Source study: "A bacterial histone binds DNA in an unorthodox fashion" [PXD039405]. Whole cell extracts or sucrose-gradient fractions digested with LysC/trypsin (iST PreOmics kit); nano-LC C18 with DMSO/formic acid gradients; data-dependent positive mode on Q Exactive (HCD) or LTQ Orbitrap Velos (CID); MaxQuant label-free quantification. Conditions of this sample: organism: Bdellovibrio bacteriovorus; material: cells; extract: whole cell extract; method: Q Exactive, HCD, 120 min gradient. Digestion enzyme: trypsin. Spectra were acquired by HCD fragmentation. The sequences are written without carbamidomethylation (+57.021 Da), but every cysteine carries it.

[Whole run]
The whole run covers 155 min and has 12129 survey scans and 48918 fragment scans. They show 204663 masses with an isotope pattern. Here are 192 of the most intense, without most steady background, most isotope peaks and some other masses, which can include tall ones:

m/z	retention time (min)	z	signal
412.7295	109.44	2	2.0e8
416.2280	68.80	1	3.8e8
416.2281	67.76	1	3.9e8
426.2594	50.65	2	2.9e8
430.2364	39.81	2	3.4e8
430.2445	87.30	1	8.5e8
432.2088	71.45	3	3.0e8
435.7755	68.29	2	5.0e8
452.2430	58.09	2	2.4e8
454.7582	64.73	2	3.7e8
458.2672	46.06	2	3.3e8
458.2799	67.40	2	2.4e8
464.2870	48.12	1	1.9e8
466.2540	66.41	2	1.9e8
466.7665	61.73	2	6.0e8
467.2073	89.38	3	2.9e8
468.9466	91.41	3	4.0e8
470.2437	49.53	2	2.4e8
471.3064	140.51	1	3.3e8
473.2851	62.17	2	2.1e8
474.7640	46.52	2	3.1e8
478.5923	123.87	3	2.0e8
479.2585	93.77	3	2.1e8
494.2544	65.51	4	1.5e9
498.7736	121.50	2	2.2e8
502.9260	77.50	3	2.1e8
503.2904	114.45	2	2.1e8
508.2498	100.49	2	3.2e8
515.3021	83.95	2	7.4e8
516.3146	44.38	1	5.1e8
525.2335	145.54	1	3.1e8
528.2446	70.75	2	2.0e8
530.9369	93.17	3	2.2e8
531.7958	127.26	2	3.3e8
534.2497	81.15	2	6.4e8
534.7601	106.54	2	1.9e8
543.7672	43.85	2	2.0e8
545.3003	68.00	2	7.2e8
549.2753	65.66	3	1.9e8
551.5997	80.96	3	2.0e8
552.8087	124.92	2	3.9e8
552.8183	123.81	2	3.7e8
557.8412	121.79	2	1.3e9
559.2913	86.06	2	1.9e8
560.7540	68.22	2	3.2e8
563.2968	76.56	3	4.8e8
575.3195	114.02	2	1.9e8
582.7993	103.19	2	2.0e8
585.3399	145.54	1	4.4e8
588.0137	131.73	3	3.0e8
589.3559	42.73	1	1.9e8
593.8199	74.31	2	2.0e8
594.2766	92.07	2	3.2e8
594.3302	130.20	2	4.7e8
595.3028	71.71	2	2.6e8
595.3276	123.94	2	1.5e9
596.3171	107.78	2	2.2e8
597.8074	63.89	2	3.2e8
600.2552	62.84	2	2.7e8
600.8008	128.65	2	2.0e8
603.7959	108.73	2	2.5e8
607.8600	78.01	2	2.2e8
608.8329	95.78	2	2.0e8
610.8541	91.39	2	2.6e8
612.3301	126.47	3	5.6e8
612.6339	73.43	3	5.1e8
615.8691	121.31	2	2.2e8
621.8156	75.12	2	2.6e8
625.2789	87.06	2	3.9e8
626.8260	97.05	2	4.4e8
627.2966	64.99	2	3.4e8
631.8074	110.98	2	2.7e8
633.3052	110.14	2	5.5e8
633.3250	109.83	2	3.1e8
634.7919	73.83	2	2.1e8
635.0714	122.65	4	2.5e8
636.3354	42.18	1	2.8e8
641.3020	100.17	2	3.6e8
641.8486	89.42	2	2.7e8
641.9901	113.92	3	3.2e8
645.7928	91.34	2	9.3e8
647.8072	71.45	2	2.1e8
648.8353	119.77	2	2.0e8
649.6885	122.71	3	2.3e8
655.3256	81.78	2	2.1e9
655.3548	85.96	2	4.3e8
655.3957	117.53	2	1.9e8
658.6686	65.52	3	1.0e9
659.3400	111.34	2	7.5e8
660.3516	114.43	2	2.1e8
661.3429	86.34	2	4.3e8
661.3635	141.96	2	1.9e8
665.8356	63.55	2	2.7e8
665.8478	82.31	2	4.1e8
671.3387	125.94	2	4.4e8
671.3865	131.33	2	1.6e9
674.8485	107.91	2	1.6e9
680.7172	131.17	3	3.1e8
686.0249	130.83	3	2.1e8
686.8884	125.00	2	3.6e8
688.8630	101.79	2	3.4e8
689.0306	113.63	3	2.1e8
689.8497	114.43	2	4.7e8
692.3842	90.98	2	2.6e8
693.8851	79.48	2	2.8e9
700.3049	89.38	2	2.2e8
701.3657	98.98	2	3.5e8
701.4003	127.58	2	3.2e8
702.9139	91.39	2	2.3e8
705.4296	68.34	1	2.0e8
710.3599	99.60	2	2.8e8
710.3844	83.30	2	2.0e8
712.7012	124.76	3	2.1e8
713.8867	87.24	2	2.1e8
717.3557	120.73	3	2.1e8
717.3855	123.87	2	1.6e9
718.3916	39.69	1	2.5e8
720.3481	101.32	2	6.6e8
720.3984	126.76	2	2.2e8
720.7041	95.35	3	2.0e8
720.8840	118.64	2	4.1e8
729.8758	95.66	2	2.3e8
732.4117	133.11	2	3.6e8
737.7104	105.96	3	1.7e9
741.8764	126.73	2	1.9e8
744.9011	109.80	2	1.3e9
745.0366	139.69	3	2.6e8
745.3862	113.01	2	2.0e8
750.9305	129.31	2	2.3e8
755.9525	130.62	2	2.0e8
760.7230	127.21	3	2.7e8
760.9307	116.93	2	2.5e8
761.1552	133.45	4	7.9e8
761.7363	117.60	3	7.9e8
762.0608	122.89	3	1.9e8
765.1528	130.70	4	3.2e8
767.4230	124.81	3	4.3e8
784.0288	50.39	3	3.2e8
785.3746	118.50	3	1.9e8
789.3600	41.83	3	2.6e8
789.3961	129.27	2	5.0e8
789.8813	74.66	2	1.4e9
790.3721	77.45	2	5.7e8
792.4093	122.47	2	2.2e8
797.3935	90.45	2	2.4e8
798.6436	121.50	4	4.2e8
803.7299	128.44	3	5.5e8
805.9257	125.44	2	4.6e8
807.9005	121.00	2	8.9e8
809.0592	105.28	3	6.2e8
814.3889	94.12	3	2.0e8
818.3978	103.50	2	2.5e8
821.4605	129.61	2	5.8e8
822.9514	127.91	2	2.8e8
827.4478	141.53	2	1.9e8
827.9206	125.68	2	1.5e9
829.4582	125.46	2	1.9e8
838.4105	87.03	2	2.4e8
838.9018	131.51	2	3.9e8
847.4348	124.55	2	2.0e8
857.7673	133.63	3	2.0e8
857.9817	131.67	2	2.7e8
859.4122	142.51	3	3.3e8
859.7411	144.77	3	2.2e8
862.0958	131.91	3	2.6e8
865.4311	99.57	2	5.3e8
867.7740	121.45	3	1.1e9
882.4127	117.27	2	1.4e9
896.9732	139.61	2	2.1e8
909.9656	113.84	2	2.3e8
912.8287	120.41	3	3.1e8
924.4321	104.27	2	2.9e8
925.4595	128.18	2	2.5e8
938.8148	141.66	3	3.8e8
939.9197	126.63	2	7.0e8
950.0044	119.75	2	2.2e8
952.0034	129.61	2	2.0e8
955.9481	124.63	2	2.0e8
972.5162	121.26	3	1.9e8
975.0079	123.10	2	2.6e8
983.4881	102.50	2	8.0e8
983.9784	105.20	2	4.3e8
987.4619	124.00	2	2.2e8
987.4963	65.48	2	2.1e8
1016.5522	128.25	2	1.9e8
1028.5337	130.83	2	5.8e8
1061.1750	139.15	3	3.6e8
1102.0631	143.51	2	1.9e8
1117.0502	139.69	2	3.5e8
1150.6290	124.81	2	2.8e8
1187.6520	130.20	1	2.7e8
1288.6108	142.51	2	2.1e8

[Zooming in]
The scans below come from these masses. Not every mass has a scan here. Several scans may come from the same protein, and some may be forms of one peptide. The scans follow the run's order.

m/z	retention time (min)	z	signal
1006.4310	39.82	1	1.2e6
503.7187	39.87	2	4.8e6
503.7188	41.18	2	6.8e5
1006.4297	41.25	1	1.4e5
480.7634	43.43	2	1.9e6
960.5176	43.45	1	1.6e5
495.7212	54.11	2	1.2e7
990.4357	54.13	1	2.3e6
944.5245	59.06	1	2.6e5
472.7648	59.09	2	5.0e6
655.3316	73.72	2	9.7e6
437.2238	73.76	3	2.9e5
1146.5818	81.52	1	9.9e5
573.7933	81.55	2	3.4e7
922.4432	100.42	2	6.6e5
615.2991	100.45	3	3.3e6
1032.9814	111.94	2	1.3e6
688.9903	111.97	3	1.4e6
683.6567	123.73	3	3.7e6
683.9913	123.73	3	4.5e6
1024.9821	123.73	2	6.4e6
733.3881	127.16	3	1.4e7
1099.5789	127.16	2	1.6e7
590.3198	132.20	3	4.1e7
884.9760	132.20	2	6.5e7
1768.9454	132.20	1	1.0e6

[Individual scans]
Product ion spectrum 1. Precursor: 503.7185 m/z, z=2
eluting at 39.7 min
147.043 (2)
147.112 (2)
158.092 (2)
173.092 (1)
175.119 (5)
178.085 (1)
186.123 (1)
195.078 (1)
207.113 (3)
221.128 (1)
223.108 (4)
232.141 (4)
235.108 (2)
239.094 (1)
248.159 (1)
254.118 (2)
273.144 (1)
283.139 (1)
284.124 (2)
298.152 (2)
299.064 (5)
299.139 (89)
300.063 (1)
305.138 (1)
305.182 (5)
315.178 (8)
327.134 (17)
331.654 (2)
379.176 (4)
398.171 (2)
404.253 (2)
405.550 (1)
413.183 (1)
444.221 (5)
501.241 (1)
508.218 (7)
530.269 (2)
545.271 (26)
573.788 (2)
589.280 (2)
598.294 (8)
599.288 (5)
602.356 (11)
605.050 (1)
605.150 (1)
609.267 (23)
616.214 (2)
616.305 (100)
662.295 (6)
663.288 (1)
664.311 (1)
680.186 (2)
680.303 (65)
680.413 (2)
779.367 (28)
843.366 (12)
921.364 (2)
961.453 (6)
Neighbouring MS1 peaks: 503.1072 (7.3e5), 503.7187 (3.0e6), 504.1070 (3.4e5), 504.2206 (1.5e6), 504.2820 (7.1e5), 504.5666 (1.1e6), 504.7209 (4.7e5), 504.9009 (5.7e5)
Marked peaks:
175.12: y1 +R
232.14: y2 +G
379.18: y3 +M(+15.99)
508.22: y4 +E
609.27: y5 +T
305.14: y5++
680.30: y6 +A
843.37: y7 +Y
327.13: b2 +YY
398.17: b3 +A
158.09: y1-NH3
315.18: y3-CH4SO
444.22: y4-CH4SO
545.27: y5-CH4SO
616.31: y6-CH4SO
662.30: y6-H2O
331.65: y6-H2O++
779.37: y7-CH4SO
413.18: y7-H2O++
299.14: a2
173.09: int. AT
207.11: int. YA-CO
235.11: int. YA
Top candidate: YYATEM(+15.99)GR
Match confidence: 0.99

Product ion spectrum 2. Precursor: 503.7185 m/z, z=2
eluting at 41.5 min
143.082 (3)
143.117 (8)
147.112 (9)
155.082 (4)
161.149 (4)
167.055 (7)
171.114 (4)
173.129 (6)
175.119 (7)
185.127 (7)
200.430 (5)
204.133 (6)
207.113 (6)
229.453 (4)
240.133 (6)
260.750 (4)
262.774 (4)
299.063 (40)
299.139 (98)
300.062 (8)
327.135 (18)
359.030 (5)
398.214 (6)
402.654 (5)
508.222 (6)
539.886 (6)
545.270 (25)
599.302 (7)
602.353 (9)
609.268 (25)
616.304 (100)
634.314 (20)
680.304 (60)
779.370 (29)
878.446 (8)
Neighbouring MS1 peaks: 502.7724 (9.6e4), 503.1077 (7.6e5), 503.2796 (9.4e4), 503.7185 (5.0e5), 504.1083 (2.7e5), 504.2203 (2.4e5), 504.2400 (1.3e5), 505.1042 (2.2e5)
Same precursor as scan 1, but 2 min later. The peaks in common include scan 1's b2, y1, y4, y5 and y6.
Marked peaks:
175.12: y1 +R
508.22: y4 +EM(+15.99)G
609.27: y5 +T
680.30: y6 +A
327.14: b2 +YY
545.27: y5-CH4SO
616.30: y6-CH4SO
779.37: y7-CH4SO
299.14: a2
Top candidate: YYATEM(+15.99)GR
Match confidence: 0.98

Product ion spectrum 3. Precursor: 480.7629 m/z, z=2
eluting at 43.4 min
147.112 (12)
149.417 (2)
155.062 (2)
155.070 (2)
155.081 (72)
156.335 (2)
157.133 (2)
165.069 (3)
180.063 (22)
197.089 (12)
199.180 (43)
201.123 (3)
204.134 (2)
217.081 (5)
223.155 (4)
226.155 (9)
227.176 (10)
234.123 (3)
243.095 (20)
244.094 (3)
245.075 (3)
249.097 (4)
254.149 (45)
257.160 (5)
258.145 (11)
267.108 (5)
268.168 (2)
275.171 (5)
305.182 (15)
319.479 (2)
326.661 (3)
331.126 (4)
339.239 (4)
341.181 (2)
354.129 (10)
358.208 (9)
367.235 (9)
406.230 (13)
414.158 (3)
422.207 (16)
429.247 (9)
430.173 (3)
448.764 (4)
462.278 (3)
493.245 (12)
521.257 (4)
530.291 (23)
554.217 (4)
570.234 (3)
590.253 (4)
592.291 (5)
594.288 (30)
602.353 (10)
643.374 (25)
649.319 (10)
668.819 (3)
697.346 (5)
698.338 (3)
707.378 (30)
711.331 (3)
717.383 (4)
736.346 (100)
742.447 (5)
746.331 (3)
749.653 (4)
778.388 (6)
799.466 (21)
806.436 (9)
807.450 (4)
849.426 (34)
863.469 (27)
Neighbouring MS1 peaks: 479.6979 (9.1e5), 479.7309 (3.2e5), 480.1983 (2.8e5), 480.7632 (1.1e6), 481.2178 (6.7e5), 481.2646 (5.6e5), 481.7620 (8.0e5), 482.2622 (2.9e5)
Marked peaks:
147.11: y1 +K
275.17: y2 +Q
422.21: y3 +M(+15.99)
493.25: y4 +A
594.29: y5 +T
707.38: y6 +I
806.44: y7 +V
863.47: y8 +G
155.08: b2 +PG
254.15: b3 +V
367.24: b4 +I
257.16: y2-H2O
258.15: y2-NH3
358.21: y3-CH4SO
429.25: y4-CH4SO
530.29: y5-CH4SO
643.37: y6-CH4SO
742.45: y7-CH4SO
799.47: y8-CH4SO
226.16: a3
339.24: a4
448.76: precursor-CH4SO++
Top candidate: PGVITAM(+15.99)QK
Match confidence: 0.99

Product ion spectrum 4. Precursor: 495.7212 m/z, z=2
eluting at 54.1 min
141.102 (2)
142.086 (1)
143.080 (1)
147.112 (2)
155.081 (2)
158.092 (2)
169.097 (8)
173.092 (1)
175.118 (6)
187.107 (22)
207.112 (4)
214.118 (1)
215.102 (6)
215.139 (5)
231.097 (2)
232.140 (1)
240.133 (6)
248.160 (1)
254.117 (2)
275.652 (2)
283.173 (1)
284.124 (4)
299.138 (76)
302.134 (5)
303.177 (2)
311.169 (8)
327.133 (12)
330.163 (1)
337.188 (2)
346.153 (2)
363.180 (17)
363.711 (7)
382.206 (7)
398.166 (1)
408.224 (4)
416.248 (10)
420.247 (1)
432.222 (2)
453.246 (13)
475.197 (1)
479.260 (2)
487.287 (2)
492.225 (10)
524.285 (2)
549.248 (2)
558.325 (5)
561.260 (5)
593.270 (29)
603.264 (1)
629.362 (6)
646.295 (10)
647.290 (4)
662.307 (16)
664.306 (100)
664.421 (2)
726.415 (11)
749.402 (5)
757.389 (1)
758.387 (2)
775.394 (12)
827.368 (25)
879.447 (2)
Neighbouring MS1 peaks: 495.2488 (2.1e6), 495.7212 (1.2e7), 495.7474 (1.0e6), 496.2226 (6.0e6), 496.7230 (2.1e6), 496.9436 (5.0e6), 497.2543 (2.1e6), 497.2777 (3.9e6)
Against scan 1, this peptide measures about 15.99 Da lighter. Recurring here: that scan's b2, b3, y1 and y2. Shifted by that mass: scan 1's y3 to 363.18, y4 to 492.23, y5 to 593.27, y6 to 664.31, y7 to 827.37.
Marked peaks:
175.12: y1 +R
232.14: y2 +G
363.18: y3 +M
492.23: y4 +E
593.27: y5 +T
664.31: y6 +A
827.37: y7 +Y
327.13: b2 +YY
398.17: b3 +A
158.09: y1-NH3
346.15: y3-NH3
475.20: y4-NH3
646.30: y6-H2O
299.14: a2
155.08: int. AT-H2O
173.09: int. AT
231.10: int. TE
284.12: int. ATE-H2O
302.13: int. ATE
Top candidate: YYATEMGR
Match confidence: 0.99
Probably mixed in: DVLTEEQR, charge 2, m/z 495.25; its peaks: b2 215.10, y2 303.18, y3 432.22, y4 561.26, y5 662.31, y6 775.39

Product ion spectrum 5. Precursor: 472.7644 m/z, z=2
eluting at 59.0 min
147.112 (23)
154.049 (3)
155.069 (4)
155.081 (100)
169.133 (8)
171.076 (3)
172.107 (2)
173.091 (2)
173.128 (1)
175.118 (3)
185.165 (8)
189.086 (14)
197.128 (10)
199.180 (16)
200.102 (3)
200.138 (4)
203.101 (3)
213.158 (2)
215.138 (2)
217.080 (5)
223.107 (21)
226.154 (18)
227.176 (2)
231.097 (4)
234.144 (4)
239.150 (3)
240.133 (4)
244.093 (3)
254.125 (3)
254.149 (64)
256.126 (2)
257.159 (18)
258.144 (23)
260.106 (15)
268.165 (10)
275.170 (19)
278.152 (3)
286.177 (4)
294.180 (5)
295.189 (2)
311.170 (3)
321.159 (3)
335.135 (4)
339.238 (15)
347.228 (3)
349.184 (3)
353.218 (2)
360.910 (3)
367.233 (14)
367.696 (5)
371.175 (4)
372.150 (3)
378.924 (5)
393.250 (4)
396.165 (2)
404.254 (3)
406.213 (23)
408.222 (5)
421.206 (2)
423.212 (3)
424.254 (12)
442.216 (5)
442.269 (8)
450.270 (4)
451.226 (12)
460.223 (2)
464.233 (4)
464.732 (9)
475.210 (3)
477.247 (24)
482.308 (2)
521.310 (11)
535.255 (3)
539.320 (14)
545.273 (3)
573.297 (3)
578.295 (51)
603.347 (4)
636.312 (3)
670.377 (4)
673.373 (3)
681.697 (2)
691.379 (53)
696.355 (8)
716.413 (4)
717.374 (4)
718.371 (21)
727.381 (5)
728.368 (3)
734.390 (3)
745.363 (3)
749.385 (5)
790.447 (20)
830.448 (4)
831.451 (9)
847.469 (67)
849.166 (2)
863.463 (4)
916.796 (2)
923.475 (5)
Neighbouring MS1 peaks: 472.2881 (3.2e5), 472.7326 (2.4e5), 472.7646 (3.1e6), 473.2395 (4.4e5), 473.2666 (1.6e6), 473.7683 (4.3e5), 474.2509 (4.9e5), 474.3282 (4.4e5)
Compared with scan 3, the neutral mass is about 16.00 Da lighter. The peaks in common include that scan's b2, b3, b4, y1 and y2. Shifted by that mass: that scan's y3 to 406.21, y4 to 477.25, y5 to 578.30, y6 to 691.38, y7 to 790.45.
Marked peaks:
147.11: y1 +K
275.17: y2 +Q
406.21: y3 +M
477.25: y4 +A
578.30: y5 +T
691.38: y6 +I
790.45: y7 +V
847.47: y8 +G
155.08: b2 +PG
254.15: b3 +V
367.23: b4 +I
539.32: b6 +TA
257.16: y2-H2O
258.14: y2-NH3
460.22: y4-NH3
673.37: y6-H2O
830.45: y8-NH3
450.27: b5-H2O
521.31: b6-H2O
226.15: a3
339.24: a4
173.09: int. TA
185.17: int. VI-CO
197.13: int. IT-H2O
213.16: int. VI
215.14: int. IT
260.11: int. MQ
268.17: int. ITA-H2O
286.18: int. ITA
Top candidate: PGVITAMQK
Match confidence: 0.99

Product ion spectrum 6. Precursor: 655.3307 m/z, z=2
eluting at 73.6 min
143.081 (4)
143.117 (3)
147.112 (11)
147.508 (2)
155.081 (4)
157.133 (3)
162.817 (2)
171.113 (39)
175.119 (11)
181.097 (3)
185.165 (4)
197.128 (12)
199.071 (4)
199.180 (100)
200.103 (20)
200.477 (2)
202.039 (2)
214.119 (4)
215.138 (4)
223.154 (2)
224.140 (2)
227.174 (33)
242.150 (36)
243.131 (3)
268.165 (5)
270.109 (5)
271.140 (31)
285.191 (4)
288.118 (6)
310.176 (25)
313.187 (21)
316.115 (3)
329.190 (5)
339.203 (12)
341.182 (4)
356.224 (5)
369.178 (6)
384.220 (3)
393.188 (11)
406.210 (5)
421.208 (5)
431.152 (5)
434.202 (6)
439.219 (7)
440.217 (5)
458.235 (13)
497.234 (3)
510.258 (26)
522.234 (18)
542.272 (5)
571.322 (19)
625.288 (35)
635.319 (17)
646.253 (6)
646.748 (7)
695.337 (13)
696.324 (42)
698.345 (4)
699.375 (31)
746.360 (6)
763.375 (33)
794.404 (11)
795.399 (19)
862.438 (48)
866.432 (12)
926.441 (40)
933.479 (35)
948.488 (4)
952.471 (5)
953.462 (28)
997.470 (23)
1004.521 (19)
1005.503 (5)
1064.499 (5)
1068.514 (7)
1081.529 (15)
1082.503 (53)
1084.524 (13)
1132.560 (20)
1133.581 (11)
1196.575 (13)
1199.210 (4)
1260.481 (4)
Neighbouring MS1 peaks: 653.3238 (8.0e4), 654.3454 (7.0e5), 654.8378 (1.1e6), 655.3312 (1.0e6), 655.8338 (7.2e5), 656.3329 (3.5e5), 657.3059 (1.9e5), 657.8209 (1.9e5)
Marked peaks:
175.12: y1 +R
393.19: y3 +AM(+15.99)
522.23: y4 +E
635.32: y5 +L
763.38: y6 +Q
926.44: y7 +Y
997.47: y8 +A
1068.51: y9 +A
1196.58: y11 +GA
171.11: b2 +IG
242.15: b3 +A
313.19: b4 +A
384.22: b5 +A
329.19: y3-CH4SO
458.24: y4-CH4SO
571.32: y5-CH4SO
699.38: y6-CH4SO
862.44: y7-CH4SO
933.48: y8-CH4SO
1004.52: y9-CH4SO
224.14: b3-H2O
143.12: a2
285.19: a4
200.10: int. GAA
214.12: int. AAA
271.14: int. GAAA
434.20: int. AAYQ
Top candidate: IGAAAYQLEAM(+15.99)R
Match confidence: 0.99
Probably mixed in: LIESAVANAEYK, charge 2, m/z 654.35; its peaks: y1 147.11, b2 227.17, y2 310.18, y3 439.22, y4 510.26, y6 695.34, y7 794.40, y9 952.47

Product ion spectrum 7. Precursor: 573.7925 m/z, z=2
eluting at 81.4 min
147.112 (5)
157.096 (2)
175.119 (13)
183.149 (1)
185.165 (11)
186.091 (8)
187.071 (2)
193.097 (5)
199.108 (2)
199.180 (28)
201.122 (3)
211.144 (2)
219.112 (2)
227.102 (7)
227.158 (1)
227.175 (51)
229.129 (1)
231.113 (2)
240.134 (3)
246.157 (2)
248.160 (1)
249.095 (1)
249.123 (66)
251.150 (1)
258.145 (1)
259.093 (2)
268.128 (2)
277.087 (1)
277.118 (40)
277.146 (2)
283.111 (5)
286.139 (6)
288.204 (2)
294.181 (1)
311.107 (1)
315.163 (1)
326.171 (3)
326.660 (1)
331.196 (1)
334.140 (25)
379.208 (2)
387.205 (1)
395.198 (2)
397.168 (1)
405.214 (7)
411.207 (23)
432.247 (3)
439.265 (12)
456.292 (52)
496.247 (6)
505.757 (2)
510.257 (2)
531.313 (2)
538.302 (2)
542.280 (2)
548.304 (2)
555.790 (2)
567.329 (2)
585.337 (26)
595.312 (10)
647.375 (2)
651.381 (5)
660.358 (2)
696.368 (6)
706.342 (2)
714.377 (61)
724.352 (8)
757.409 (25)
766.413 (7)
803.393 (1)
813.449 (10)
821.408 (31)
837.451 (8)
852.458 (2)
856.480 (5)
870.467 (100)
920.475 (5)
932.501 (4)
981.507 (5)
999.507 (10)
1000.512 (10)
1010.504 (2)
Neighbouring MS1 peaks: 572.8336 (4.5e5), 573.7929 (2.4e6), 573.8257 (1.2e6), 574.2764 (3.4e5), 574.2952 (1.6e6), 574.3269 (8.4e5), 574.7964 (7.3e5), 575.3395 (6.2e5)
Marked peaks:
175.12: y1 +R
246.16: y2 +A
456.29: y4 +PL
585.34: y5 +E
714.38: y6 +E
813.45: y7 +V
870.47: y8 +G
999.51: y9 +E
277.12: b2 +FE
334.14: b3 +G
229.13: y2-NH3
439.27: y4-NH3
567.33: y5-H2O
696.37: y6-H2O
852.46: y8-H2O
981.51: y9-H2O
249.12: a2
157.10: int. GV
183.15: int. PL-CO
187.07: int. EG
199.11: int. EP-CO
211.14: int. PL
227.10: int. EP
259.09: int. EE
268.13: int. EGV-H2O
286.14: int. EGV
1000.51: y9 isotope
Top candidate: FEGVEEPLAR
Match confidence: 0.99

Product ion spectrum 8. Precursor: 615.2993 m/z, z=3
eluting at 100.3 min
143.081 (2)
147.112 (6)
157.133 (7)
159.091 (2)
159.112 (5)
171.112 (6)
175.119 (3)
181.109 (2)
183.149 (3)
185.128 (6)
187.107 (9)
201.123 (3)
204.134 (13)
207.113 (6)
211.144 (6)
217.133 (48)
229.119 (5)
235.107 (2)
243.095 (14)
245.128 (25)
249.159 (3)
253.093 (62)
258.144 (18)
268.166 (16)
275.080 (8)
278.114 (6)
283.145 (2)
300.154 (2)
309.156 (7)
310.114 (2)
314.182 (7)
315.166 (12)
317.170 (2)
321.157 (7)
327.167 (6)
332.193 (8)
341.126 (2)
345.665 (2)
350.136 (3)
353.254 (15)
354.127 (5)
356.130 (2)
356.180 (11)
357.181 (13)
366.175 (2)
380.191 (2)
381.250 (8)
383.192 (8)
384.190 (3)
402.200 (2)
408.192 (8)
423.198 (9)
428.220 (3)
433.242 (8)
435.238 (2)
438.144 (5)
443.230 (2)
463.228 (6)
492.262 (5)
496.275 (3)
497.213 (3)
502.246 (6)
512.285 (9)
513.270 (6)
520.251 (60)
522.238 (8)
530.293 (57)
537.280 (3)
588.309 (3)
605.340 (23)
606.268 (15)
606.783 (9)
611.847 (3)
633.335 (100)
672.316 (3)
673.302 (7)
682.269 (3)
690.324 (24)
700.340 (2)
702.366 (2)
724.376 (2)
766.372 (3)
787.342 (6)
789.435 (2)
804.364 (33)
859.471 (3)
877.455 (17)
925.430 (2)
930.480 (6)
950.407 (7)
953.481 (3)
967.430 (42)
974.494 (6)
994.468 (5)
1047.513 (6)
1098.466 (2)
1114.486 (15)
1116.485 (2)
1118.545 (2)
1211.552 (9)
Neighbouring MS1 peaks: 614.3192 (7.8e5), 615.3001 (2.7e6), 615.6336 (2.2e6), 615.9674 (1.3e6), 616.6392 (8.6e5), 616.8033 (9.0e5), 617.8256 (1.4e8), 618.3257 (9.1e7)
Marked peaks:
147.11: y1 +K
204.13: y2 +G
332.19: y3 +Q
433.24: y4 +T
530.29: y5 +P
690.32: y6 +C
345.67: y6++
804.36: y7 +N
967.43: y8 +Y
1114.49: y9 +F
1211.55: y10 +P
253.09: b2 +HD
463.23: b4 +PL
520.25: b5 +G
633.34: b6 +I
317.17: b6++
877.46: b8 +PF
187.11: y2-NH3
314.18: y3-H2O
315.17: y3-NH3
512.29: y5-H2O
513.27: y5-NH3
672.32: y6-H2O
673.30: y6-NH3
787.34: y7-NH3
950.41: y8-NH3
502.25: b5-H2O
605.34: a6
171.11: int. LG
183.15: int. PL-CO
211.14: int. PL
217.13: int. PF-CO
245.13: int. PF
268.17: int. PLG
275.08: int. NC
278.11: int. YN
309.16: int. PTQ-H2O
327.17: int. PTQ
381.25: int. PLGI
383.19: int. DPLG
384.19: int. PTQG
408.19: int. PFY
438.14: int. YNC
522.24: int. PFYN
682.27: int. PFYNC
Top candidate: HDPLGIPFYNCPTQGK
Match confidence: 0.99

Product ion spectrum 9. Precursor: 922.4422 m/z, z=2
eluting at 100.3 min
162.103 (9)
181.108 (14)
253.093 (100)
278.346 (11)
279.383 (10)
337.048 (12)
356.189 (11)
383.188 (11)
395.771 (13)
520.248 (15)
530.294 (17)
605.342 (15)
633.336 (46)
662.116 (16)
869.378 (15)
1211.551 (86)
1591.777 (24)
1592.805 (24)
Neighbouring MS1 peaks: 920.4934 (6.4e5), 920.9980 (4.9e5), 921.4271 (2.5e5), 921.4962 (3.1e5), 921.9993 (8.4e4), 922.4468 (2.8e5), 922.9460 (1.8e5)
Same neutral mass as scan 8, in a different charge state and at about the same time. The peaks in common include scan 8's b2, b5, b6, y5 and y10.
Marked peaks:
530.29: y5
1211.55: y10
253.09: b2 +HD
520.25: b5 +PLG
633.34: b6 +I
605.34: a6
Top candidate: HDPLGIPFYNCPTQGK
Match confidence: 0.90

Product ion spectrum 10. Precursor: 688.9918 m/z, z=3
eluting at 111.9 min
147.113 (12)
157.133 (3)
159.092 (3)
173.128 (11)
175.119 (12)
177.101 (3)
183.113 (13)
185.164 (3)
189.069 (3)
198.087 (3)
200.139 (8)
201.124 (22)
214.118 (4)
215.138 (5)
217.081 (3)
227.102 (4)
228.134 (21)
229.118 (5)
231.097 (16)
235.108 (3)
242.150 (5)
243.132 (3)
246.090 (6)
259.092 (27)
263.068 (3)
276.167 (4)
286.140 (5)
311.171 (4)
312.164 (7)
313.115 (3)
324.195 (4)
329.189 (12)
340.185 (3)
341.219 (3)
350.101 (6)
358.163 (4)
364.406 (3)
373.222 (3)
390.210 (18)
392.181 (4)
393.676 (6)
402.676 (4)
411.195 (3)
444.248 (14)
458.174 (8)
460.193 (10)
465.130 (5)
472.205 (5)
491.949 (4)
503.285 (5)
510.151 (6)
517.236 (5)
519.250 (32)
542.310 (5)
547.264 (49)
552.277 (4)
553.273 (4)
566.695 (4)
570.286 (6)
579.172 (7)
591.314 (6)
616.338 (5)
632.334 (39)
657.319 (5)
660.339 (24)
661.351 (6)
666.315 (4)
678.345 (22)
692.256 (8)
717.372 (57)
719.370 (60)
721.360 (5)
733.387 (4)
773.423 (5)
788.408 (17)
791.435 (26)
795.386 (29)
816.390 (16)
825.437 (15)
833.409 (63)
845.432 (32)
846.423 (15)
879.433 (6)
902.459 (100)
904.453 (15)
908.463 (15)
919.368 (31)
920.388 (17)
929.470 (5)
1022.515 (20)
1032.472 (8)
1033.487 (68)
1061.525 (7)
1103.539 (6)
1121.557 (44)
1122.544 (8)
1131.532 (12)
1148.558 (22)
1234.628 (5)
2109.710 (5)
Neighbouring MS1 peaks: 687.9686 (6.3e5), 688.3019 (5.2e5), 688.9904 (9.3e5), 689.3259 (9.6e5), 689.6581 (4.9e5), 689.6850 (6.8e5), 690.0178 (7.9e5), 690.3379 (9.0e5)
Marked peaks:
175.12: y1 +R
329.19: y3 +GP
547.26: y5 +SM
660.34: y6 +I
717.37: y7 +G
788.41: y8 +A
845.43: y9 +G
902.46: y10 +G
1033.49: y11 +M
228.13: b2 +QV
341.22: b3 +I
570.29: b5 +ND
657.32: b6 +S
919.37: b8 +M(+15.99)D
1032.47: b9 +I
312.16: y3-NH3
324.20: b3-NH3
552.28: b5-H2O
200.14: a2
242.15: int. AGI
246.09: int. MGG
350.10: int. DSM(+15.99)
465.13: int. DSM(+15.99)D
Top candidate: QVINDSM(+15.99)DIMGGAGISMGPR
Match confidence: 0.99

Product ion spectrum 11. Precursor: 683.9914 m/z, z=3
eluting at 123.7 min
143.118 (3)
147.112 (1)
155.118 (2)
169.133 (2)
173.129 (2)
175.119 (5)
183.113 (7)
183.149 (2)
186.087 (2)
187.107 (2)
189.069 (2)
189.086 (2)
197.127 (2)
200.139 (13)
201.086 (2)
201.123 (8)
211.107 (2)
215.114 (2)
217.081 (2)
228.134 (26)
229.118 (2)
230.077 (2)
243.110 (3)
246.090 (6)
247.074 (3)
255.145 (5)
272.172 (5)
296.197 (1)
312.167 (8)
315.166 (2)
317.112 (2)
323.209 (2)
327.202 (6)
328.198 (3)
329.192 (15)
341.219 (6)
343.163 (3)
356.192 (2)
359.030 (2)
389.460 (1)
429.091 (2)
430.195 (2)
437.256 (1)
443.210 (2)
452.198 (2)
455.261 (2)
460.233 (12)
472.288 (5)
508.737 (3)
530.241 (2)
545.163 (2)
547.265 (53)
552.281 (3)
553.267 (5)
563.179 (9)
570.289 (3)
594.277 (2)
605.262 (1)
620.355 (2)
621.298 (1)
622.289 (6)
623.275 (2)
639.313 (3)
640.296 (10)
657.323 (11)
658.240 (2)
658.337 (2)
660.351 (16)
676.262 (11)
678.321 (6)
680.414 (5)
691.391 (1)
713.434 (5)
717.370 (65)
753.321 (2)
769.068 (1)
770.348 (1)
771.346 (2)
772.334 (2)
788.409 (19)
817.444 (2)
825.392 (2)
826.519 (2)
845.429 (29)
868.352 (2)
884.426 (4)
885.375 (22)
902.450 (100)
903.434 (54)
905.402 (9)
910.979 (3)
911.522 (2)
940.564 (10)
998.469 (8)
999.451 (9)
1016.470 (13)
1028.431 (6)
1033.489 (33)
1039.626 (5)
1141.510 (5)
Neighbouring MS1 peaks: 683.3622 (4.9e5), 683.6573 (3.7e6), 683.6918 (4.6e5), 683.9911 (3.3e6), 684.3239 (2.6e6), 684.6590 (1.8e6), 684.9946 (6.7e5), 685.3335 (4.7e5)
Marked peaks:
175.12: y1 +R
272.17: y2 +P
329.19: y3 +G
460.23: y4 +M
547.27: y5 +S
660.35: y6 +I
717.37: y7 +G
788.41: y8 +A
845.43: y9 +G
902.45: y10 +G
1033.49: y11 +M
228.13: b2 +QV
341.22: b3 +I
455.26: b4 +N
570.29: b5 +D
657.32: b6 +S
1016.47: b9 +MDI
255.15: y2-NH3
312.17: y3-NH3
443.21: y4-NH3
530.24: y5-NH3
508.74: y11-NH3++
211.11: b2-NH3
323.21: b3-H2O
437.26: b4-H2O
552.28: b5-H2O
553.27: b5-NH3
639.31: b6-H2O
640.30: b6-NH3
770.35: b7-H2O
885.38: b8-H2O
998.47: b9-H2O
999.45: b9-NH3
200.14: a2
173.13: int. IS-CO
183.11: int. IS-H2O
186.09: int. GGA
189.07: int. MG
201.12: int. IS
229.12: int. DI
230.08: int. ND
243.11: int. GGAG
246.09: int. MGG
247.07: int. MD
327.20: int. VIN
343.16: int. IND
430.20: int. INDS
771.35: b7-H2O isotope
Top candidate: QVINDSMDIMGGAGISMGPR picked at isotope +1
Match confidence: 0.99

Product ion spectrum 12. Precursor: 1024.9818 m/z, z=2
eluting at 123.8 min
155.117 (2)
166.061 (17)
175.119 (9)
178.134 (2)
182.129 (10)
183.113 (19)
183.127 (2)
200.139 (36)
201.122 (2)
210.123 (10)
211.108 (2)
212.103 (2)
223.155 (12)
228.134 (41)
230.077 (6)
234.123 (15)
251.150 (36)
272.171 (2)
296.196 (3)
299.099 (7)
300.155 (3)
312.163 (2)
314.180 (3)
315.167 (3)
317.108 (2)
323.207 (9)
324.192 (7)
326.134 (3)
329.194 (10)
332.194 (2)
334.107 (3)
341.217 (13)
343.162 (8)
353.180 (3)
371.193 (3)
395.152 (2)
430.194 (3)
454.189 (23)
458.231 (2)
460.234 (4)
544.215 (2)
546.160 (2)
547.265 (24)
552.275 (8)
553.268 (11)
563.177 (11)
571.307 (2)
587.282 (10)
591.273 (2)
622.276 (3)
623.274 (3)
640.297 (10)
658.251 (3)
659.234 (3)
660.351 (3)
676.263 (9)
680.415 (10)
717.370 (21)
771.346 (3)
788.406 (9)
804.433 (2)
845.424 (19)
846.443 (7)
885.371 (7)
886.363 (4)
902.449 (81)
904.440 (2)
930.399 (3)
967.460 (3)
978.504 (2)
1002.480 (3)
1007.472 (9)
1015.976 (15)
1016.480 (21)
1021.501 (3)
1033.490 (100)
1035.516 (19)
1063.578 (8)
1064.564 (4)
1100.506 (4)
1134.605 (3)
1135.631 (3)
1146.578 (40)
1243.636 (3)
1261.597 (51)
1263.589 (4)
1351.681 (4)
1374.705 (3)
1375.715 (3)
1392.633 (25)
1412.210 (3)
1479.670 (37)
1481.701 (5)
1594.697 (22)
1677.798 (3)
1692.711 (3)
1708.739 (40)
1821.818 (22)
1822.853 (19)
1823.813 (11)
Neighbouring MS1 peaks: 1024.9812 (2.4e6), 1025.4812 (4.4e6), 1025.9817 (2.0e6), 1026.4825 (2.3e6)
Relative to scan 10, the neutral mass is about 16.00 Da lighter. The peaks in common include scan 10's y3, y5, y6, y7, y8, y9, y10 and y11. Moved by the same mass: scan 10's b9 to 1016.48.
Marked peaks:
175.12: y1 +R
272.17: y2 +P
329.19: y3 +G
460.23: y4 +M
547.27: y5 +S
660.35: y6 +I
717.37: y7 +G
788.41: y8 +A
845.42: y9 +G
902.45: y10 +G
1033.49: y11 +M
1146.58: y12 +I
1261.60: y13 +D
1392.63: y14 +M
1479.67: y15 +S
1594.70: y16 +D
1708.74: y17 +N
1821.82: y18 +I
228.13: b2 +QV
341.22: b3 +I
1016.48: b9
312.16: y3-NH3
210.12: b2-H2O
211.11: b2-NH3
323.21: b3-H2O
324.19: b3-NH3
552.28: b5-H2O
640.30: b6-NH3
885.37: b8-H2O
886.36: b8-NH3
200.14: a2
1015.98: precursor-H2O++
183.11: int. IS-H2O
201.12: int. IS
230.08: int. ND
299.10: int. NDS-H2O
317.11: int. NDS
334.11: int. DSM
343.16: int. IND
430.19: int. INDS
Top candidate: QVINDSMDIMGGAGISMGPR
Match confidence: 0.99

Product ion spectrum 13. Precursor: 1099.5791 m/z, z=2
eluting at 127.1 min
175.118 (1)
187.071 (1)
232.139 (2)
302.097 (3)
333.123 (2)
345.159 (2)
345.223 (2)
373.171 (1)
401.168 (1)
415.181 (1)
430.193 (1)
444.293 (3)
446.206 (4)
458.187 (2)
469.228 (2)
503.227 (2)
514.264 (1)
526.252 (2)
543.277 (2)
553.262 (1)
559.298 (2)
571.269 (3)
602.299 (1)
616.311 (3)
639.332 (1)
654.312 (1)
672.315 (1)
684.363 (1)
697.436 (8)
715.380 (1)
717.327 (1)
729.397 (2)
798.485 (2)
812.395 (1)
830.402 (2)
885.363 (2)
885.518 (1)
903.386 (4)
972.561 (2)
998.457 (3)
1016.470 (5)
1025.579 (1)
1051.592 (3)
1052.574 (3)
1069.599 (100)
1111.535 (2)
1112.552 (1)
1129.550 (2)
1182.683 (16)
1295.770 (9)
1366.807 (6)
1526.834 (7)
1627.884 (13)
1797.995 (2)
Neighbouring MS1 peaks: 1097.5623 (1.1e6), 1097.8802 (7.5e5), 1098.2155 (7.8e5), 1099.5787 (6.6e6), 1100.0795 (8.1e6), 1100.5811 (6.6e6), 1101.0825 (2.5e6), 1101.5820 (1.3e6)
Marked peaks:
175.12: y1 +R
232.14: y2 +G
345.22: y3 +L
444.29: y4 +V
697.44: y7 +PGV
798.49: y8 +T
885.52: y9 +S
1069.60: y11 +PS
1182.68: y12 +I
1295.77: y13 +L
1366.81: y14 +A
1526.83: y15 +C
1627.88: y16 +T
1798.00: y18 +GI
187.07: b2 +GE
302.10: b3 +D
401.17: b4 +V
458.19: b5 +G
571.27: b6 +I
672.32: b7 +T
903.39: b9 +CA
1016.47: b10 +L
1129.55: b11 +I
1051.59: y11-H2O
1052.57: y11-NH3
553.26: b6-H2O
654.31: b7-H2O
885.36: b9-H2O
998.46: b10-H2O
1111.54: b11-H2O
373.17: a4
430.19: a5
543.28: a6
333.12: int. TCA
345.16: int. CAL
446.21: int. ITCA
Top candidate: GEDVGITCALIPSSTPGVVLGR
Match confidence: 0.99

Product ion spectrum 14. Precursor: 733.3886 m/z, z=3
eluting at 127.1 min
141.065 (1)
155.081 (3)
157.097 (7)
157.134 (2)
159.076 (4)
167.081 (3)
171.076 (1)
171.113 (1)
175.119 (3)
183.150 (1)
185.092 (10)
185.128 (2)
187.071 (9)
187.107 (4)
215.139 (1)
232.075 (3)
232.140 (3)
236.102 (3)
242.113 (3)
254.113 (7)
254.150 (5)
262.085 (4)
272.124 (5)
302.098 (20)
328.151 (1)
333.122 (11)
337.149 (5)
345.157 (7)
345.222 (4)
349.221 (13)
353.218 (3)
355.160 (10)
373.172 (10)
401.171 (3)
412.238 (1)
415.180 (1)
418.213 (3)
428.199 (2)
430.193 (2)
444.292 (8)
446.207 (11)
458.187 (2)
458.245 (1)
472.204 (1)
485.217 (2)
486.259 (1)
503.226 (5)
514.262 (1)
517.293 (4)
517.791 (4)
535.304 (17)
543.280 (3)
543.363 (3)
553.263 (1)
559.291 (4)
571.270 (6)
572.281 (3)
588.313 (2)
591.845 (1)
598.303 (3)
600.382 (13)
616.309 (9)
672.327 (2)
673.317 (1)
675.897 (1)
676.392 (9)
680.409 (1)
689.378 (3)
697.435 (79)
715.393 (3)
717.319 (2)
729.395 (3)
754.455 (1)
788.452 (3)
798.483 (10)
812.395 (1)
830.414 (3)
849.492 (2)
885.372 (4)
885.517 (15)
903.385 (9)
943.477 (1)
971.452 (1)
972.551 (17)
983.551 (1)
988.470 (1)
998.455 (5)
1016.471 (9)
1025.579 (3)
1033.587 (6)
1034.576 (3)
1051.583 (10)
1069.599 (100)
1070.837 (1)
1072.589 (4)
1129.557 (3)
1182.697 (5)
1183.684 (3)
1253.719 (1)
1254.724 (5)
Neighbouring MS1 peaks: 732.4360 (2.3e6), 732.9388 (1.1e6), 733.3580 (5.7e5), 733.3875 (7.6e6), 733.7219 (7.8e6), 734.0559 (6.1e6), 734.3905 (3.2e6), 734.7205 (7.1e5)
The same neutral mass as scan 13, in a different charge state and at about the same time. The peaks in common include scan 13's y1, y2, y3, y4, y7, y8, y9 and y11.
Marked peaks:
175.12: y1 +R
232.14: y2 +G
345.22: y3 +L
444.29: y4 +V
543.36: y5 +V
600.38: y6 +G
697.44: y7 +P
349.22: y7++
798.48: y8 +T
885.52: y9 +S
972.55: y10 +S
1069.60: y11 +P
535.30: y11++
591.85: y12++ +I
187.07: b2 +GE
302.10: b3 +D
401.17: b4 +V
458.19: b5 +G
571.27: b6 +I
903.39: b9 +TCA
1016.47: b10 +L
1129.56: b11 +I
680.41: y7-NH3
1051.58: y11-H2O
553.26: b6-H2O
885.37: b9-H2O
998.46: b10-H2O
159.08: a2
373.17: a4
430.19: a5
543.28: a6
988.47: a10
155.08: int. PG
157.10: int. VG
157.13: int. AL-CO
167.08: int. PS-H2O
171.11: int. GI
185.09: int. PS
185.13: int. AL
215.14: int. IT
232.08: int. CA
254.15: int. PGV
262.09: int. TC
272.12: int. DVG
333.12: int. TCA
345.16: int. CAL
353.22: int. PGVV
446.21: int. ITCA
458.25: int. CALI
Top candidate: GEDVGITCALIPSSTPGVVLGR
Match confidence: 0.99

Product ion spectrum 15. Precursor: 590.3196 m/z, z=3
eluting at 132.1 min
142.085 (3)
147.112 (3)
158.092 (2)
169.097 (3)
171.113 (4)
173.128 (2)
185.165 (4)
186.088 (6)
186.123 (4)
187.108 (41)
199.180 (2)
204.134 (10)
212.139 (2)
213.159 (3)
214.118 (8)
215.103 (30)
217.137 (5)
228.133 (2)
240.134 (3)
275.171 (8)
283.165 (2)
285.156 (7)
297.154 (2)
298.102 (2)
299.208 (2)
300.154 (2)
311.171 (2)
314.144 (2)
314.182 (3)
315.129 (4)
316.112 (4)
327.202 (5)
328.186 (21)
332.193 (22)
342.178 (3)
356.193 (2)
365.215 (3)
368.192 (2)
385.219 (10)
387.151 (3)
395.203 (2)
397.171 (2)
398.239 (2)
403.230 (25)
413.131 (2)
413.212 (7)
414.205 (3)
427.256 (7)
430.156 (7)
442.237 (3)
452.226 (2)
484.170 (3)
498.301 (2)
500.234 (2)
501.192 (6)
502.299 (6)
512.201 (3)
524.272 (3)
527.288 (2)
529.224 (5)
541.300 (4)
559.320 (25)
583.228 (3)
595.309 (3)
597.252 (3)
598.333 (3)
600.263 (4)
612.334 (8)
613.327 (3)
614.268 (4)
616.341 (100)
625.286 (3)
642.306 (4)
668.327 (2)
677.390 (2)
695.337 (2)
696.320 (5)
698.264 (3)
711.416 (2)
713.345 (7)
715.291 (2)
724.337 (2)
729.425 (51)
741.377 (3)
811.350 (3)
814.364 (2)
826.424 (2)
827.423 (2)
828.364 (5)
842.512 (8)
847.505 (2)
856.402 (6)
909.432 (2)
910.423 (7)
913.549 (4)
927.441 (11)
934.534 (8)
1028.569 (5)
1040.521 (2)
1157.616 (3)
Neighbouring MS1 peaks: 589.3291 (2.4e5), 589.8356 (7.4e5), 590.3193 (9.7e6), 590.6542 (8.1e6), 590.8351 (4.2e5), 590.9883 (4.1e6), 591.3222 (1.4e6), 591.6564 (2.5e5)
Marked peaks:
147.11: y1 +K
204.13: y2 +G
275.17: y3 +A
332.19: y4 +G
403.23: y5 +A
502.30: y6 +V
559.32: y7 +G
616.34: y8 +G
729.43: y9 +I
365.22: y9++
842.51: y10 +I
913.55: y11 +A
1028.57: y12 +D
1157.62: y13 +E
215.10: b2 +DV
328.19: b3 +I
427.26: b4 +V
541.30: b5 +N
612.33: b6 +A
741.38: b7 +E
856.40: b8 +D
927.44: b9 +A
1040.52: b10 +I
186.12: y2-H2O
314.18: y4-H2O
524.27: b5-NH3
595.31: b6-NH3
909.43: b9-H2O
910.42: b9-NH3
187.11: a2
158.09: int. NA-CO
171.11: int. IG
185.17: int. VI-CO
186.09: int. NA
213.16: int. VI
214.12: int. VN
228.13: int. IGG
285.16: int. VNA
298.10: int. AED-H2O
300.15: int. DAI
315.13: int. NAE
316.11: int. AED
327.20: int. IVN
387.15: int. AEDA
398.24: int. IVNA
430.16: int. NAED
Top candidate: DVIVNAEDAIIGGVAGAGK
Match confidence: 0.99

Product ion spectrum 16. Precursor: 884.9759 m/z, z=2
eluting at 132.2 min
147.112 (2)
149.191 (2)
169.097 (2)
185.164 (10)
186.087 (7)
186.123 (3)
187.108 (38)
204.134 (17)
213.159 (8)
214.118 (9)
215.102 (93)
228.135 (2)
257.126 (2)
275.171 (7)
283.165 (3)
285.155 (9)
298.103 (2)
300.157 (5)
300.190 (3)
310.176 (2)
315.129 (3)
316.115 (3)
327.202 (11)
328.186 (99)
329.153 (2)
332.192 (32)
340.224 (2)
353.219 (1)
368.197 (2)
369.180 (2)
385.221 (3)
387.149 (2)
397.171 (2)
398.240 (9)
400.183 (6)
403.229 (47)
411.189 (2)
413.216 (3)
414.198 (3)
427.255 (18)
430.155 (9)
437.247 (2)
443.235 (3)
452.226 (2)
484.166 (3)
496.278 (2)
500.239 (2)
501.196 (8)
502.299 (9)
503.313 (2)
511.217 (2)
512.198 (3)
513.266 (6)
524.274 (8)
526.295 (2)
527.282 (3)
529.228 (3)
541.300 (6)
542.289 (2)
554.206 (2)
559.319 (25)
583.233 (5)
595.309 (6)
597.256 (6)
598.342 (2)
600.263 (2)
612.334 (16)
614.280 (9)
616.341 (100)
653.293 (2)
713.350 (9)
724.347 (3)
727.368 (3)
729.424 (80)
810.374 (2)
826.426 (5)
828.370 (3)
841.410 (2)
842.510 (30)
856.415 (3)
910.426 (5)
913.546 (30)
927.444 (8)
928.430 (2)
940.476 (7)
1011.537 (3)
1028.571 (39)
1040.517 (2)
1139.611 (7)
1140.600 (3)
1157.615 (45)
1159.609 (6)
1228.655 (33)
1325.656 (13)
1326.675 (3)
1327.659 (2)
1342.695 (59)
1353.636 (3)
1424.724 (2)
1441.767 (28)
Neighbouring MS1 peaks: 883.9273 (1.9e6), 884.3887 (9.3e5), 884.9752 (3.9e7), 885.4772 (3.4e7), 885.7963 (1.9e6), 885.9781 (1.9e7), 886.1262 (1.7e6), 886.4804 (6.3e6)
The same neutral mass as scan 15, at another charge and at about the same time. Shared peaks include that scan's y6, y7, y8, y9, y10, y11, y12 and y13.
Marked peaks:
147.11: y1 +K
204.13: y2 +G
275.17: y3 +A
332.19: y4 +G
403.23: y5 +A
502.30: y6 +V
559.32: y7 +G
616.34: y8 +G
729.42: y9 +I
842.51: y10 +I
913.55: y11 +A
1028.57: y12 +D
1157.62: y13 +E
1228.66: y14 +A
1342.70: y15 +N
1441.77: y16 +V
215.10: b2 +DV
328.19: b3 +I
427.26: b4 +V
541.30: b5 +N
612.33: b6 +A
927.44: b9 +EDA
1040.52: b10 +I
186.12: y2-H2O
542.29: y7-NH3
1011.54: y12-NH3
1139.61: y13-H2O
1424.72: y16-NH3
310.18: b3-H2O
524.27: b5-NH3
595.31: b6-NH3
724.35: b7-NH3
187.11: a2
300.19: a3
185.16: int. VI-CO
186.09: int. NA
213.16: int. VI
214.12: int. VN
228.14: int. IGG
257.13: int. AGAG
285.16: int. VNA
298.10: int. AED-H2O
300.16: int. DAI
315.13: int. NAE
316.12: int. AED
327.20: int. IVN
387.15: int. AEDA
398.24: int. IVNA
414.20: int. VNAE
430.16: int. NAED
Top candidate: DVIVNAEDAIIGGVAGAGK
Match confidence: 0.99

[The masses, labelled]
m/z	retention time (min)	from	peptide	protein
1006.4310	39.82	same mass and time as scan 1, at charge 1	YYATEM(+15.99)GR	Acyl-coenzyme A dehydrogenase (Q6ML47)
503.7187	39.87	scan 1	YYATEM(+15.99)GR	Acyl-coenzyme A dehydrogenase (Q6ML47)
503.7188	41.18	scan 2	YYATEM(+15.99)GR	Acyl-coenzyme A dehydrogenase (Q6ML47)
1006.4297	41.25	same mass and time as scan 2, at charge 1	YYATEM(+15.99)GR	Acyl-coenzyme A dehydrogenase (Q6ML47)
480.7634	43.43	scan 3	PGVITAM(+15.99)QK	Acyl-coenzyme A dehydrogenase (Q6ML47)
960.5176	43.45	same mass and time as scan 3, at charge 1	PGVITAM(+15.99)QK	Acyl-coenzyme A dehydrogenase (Q6ML47)
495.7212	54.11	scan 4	YYATEMGR	Acyl-coenzyme A dehydrogenase (Q6ML47)
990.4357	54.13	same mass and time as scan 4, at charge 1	YYATEMGR	Acyl-coenzyme A dehydrogenase (Q6ML47)
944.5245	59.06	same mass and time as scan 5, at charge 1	PGVITAMQK	Acyl-coenzyme A dehydrogenase (Q6ML47)
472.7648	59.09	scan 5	PGVITAMQK	Acyl-coenzyme A dehydrogenase (Q6ML47)
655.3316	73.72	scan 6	IGAAAYQLEAM(+15.99)R	Acyl-coenzyme A dehydrogenase (Q6ML47)
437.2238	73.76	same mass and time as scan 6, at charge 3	IGAAAYQLEAM(+15.99)R	Acyl-coenzyme A dehydrogenase (Q6ML47)
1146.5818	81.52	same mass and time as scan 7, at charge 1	FEGVEEPLAR	Acyl-coenzyme A dehydrogenase (Q6ML47)
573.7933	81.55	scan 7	FEGVEEPLAR	Acyl-coenzyme A dehydrogenase (Q6ML47)
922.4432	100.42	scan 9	HDPLGIPFYNCPTQGK	Acyl-coenzyme A dehydrogenase (Q6ML47)
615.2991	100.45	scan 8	HDPLGIPFYNCPTQGK	Acyl-coenzyme A dehydrogenase (Q6ML47)
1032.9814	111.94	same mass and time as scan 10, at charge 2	QVINDSM(+15.99)DIMGGAGISMGPR	Acyl-coenzyme A dehydrogenase (Q6ML47)
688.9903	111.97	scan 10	QVINDSM(+15.99)DIMGGAGISMGPR	Acyl-coenzyme A dehydrogenase (Q6ML47)
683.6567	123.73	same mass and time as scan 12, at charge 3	QVINDSMDIMGGAGISMGPR	Acyl-coenzyme A dehydrogenase (Q6ML47)
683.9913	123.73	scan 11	QVINDSMDIMGGAGISMGPR picked at isotope +1	Acyl-coenzyme A dehydrogenase (Q6ML47)
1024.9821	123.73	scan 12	QVINDSMDIMGGAGISMGPR	Acyl-coenzyme A dehydrogenase (Q6ML47)
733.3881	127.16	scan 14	GEDVGITCALIPSSTPGVVLGR	Acyl-coenzyme A dehydrogenase (Q6ML47)
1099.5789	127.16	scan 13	GEDVGITCALIPSSTPGVVLGR	Acyl-coenzyme A dehydrogenase (Q6ML47)
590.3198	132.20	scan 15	DVIVNAEDAIIGGVAGAGK	Acyl-coenzyme A dehydrogenase (Q6ML47)
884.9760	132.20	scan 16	DVIVNAEDAIIGGVAGAGK	Acyl-coenzyme A dehydrogenase (Q6ML47)
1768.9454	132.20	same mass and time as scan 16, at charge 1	DVIVNAEDAIIGGVAGAGK	Acyl-coenzyme A dehydrogenase (Q6ML47)

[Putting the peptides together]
- Scans 1, 2, 3, 4, 5, 6, 7, 8, 9, 10, 11, 12, 13, 14, 15 and 16: 8 peptides of Acyl-coenzyme A dehydrogenase (Bd2174, Q6ML47). These scans cover residues 313-334, 336-370, 419-440 and 453-489 of its 816 residues.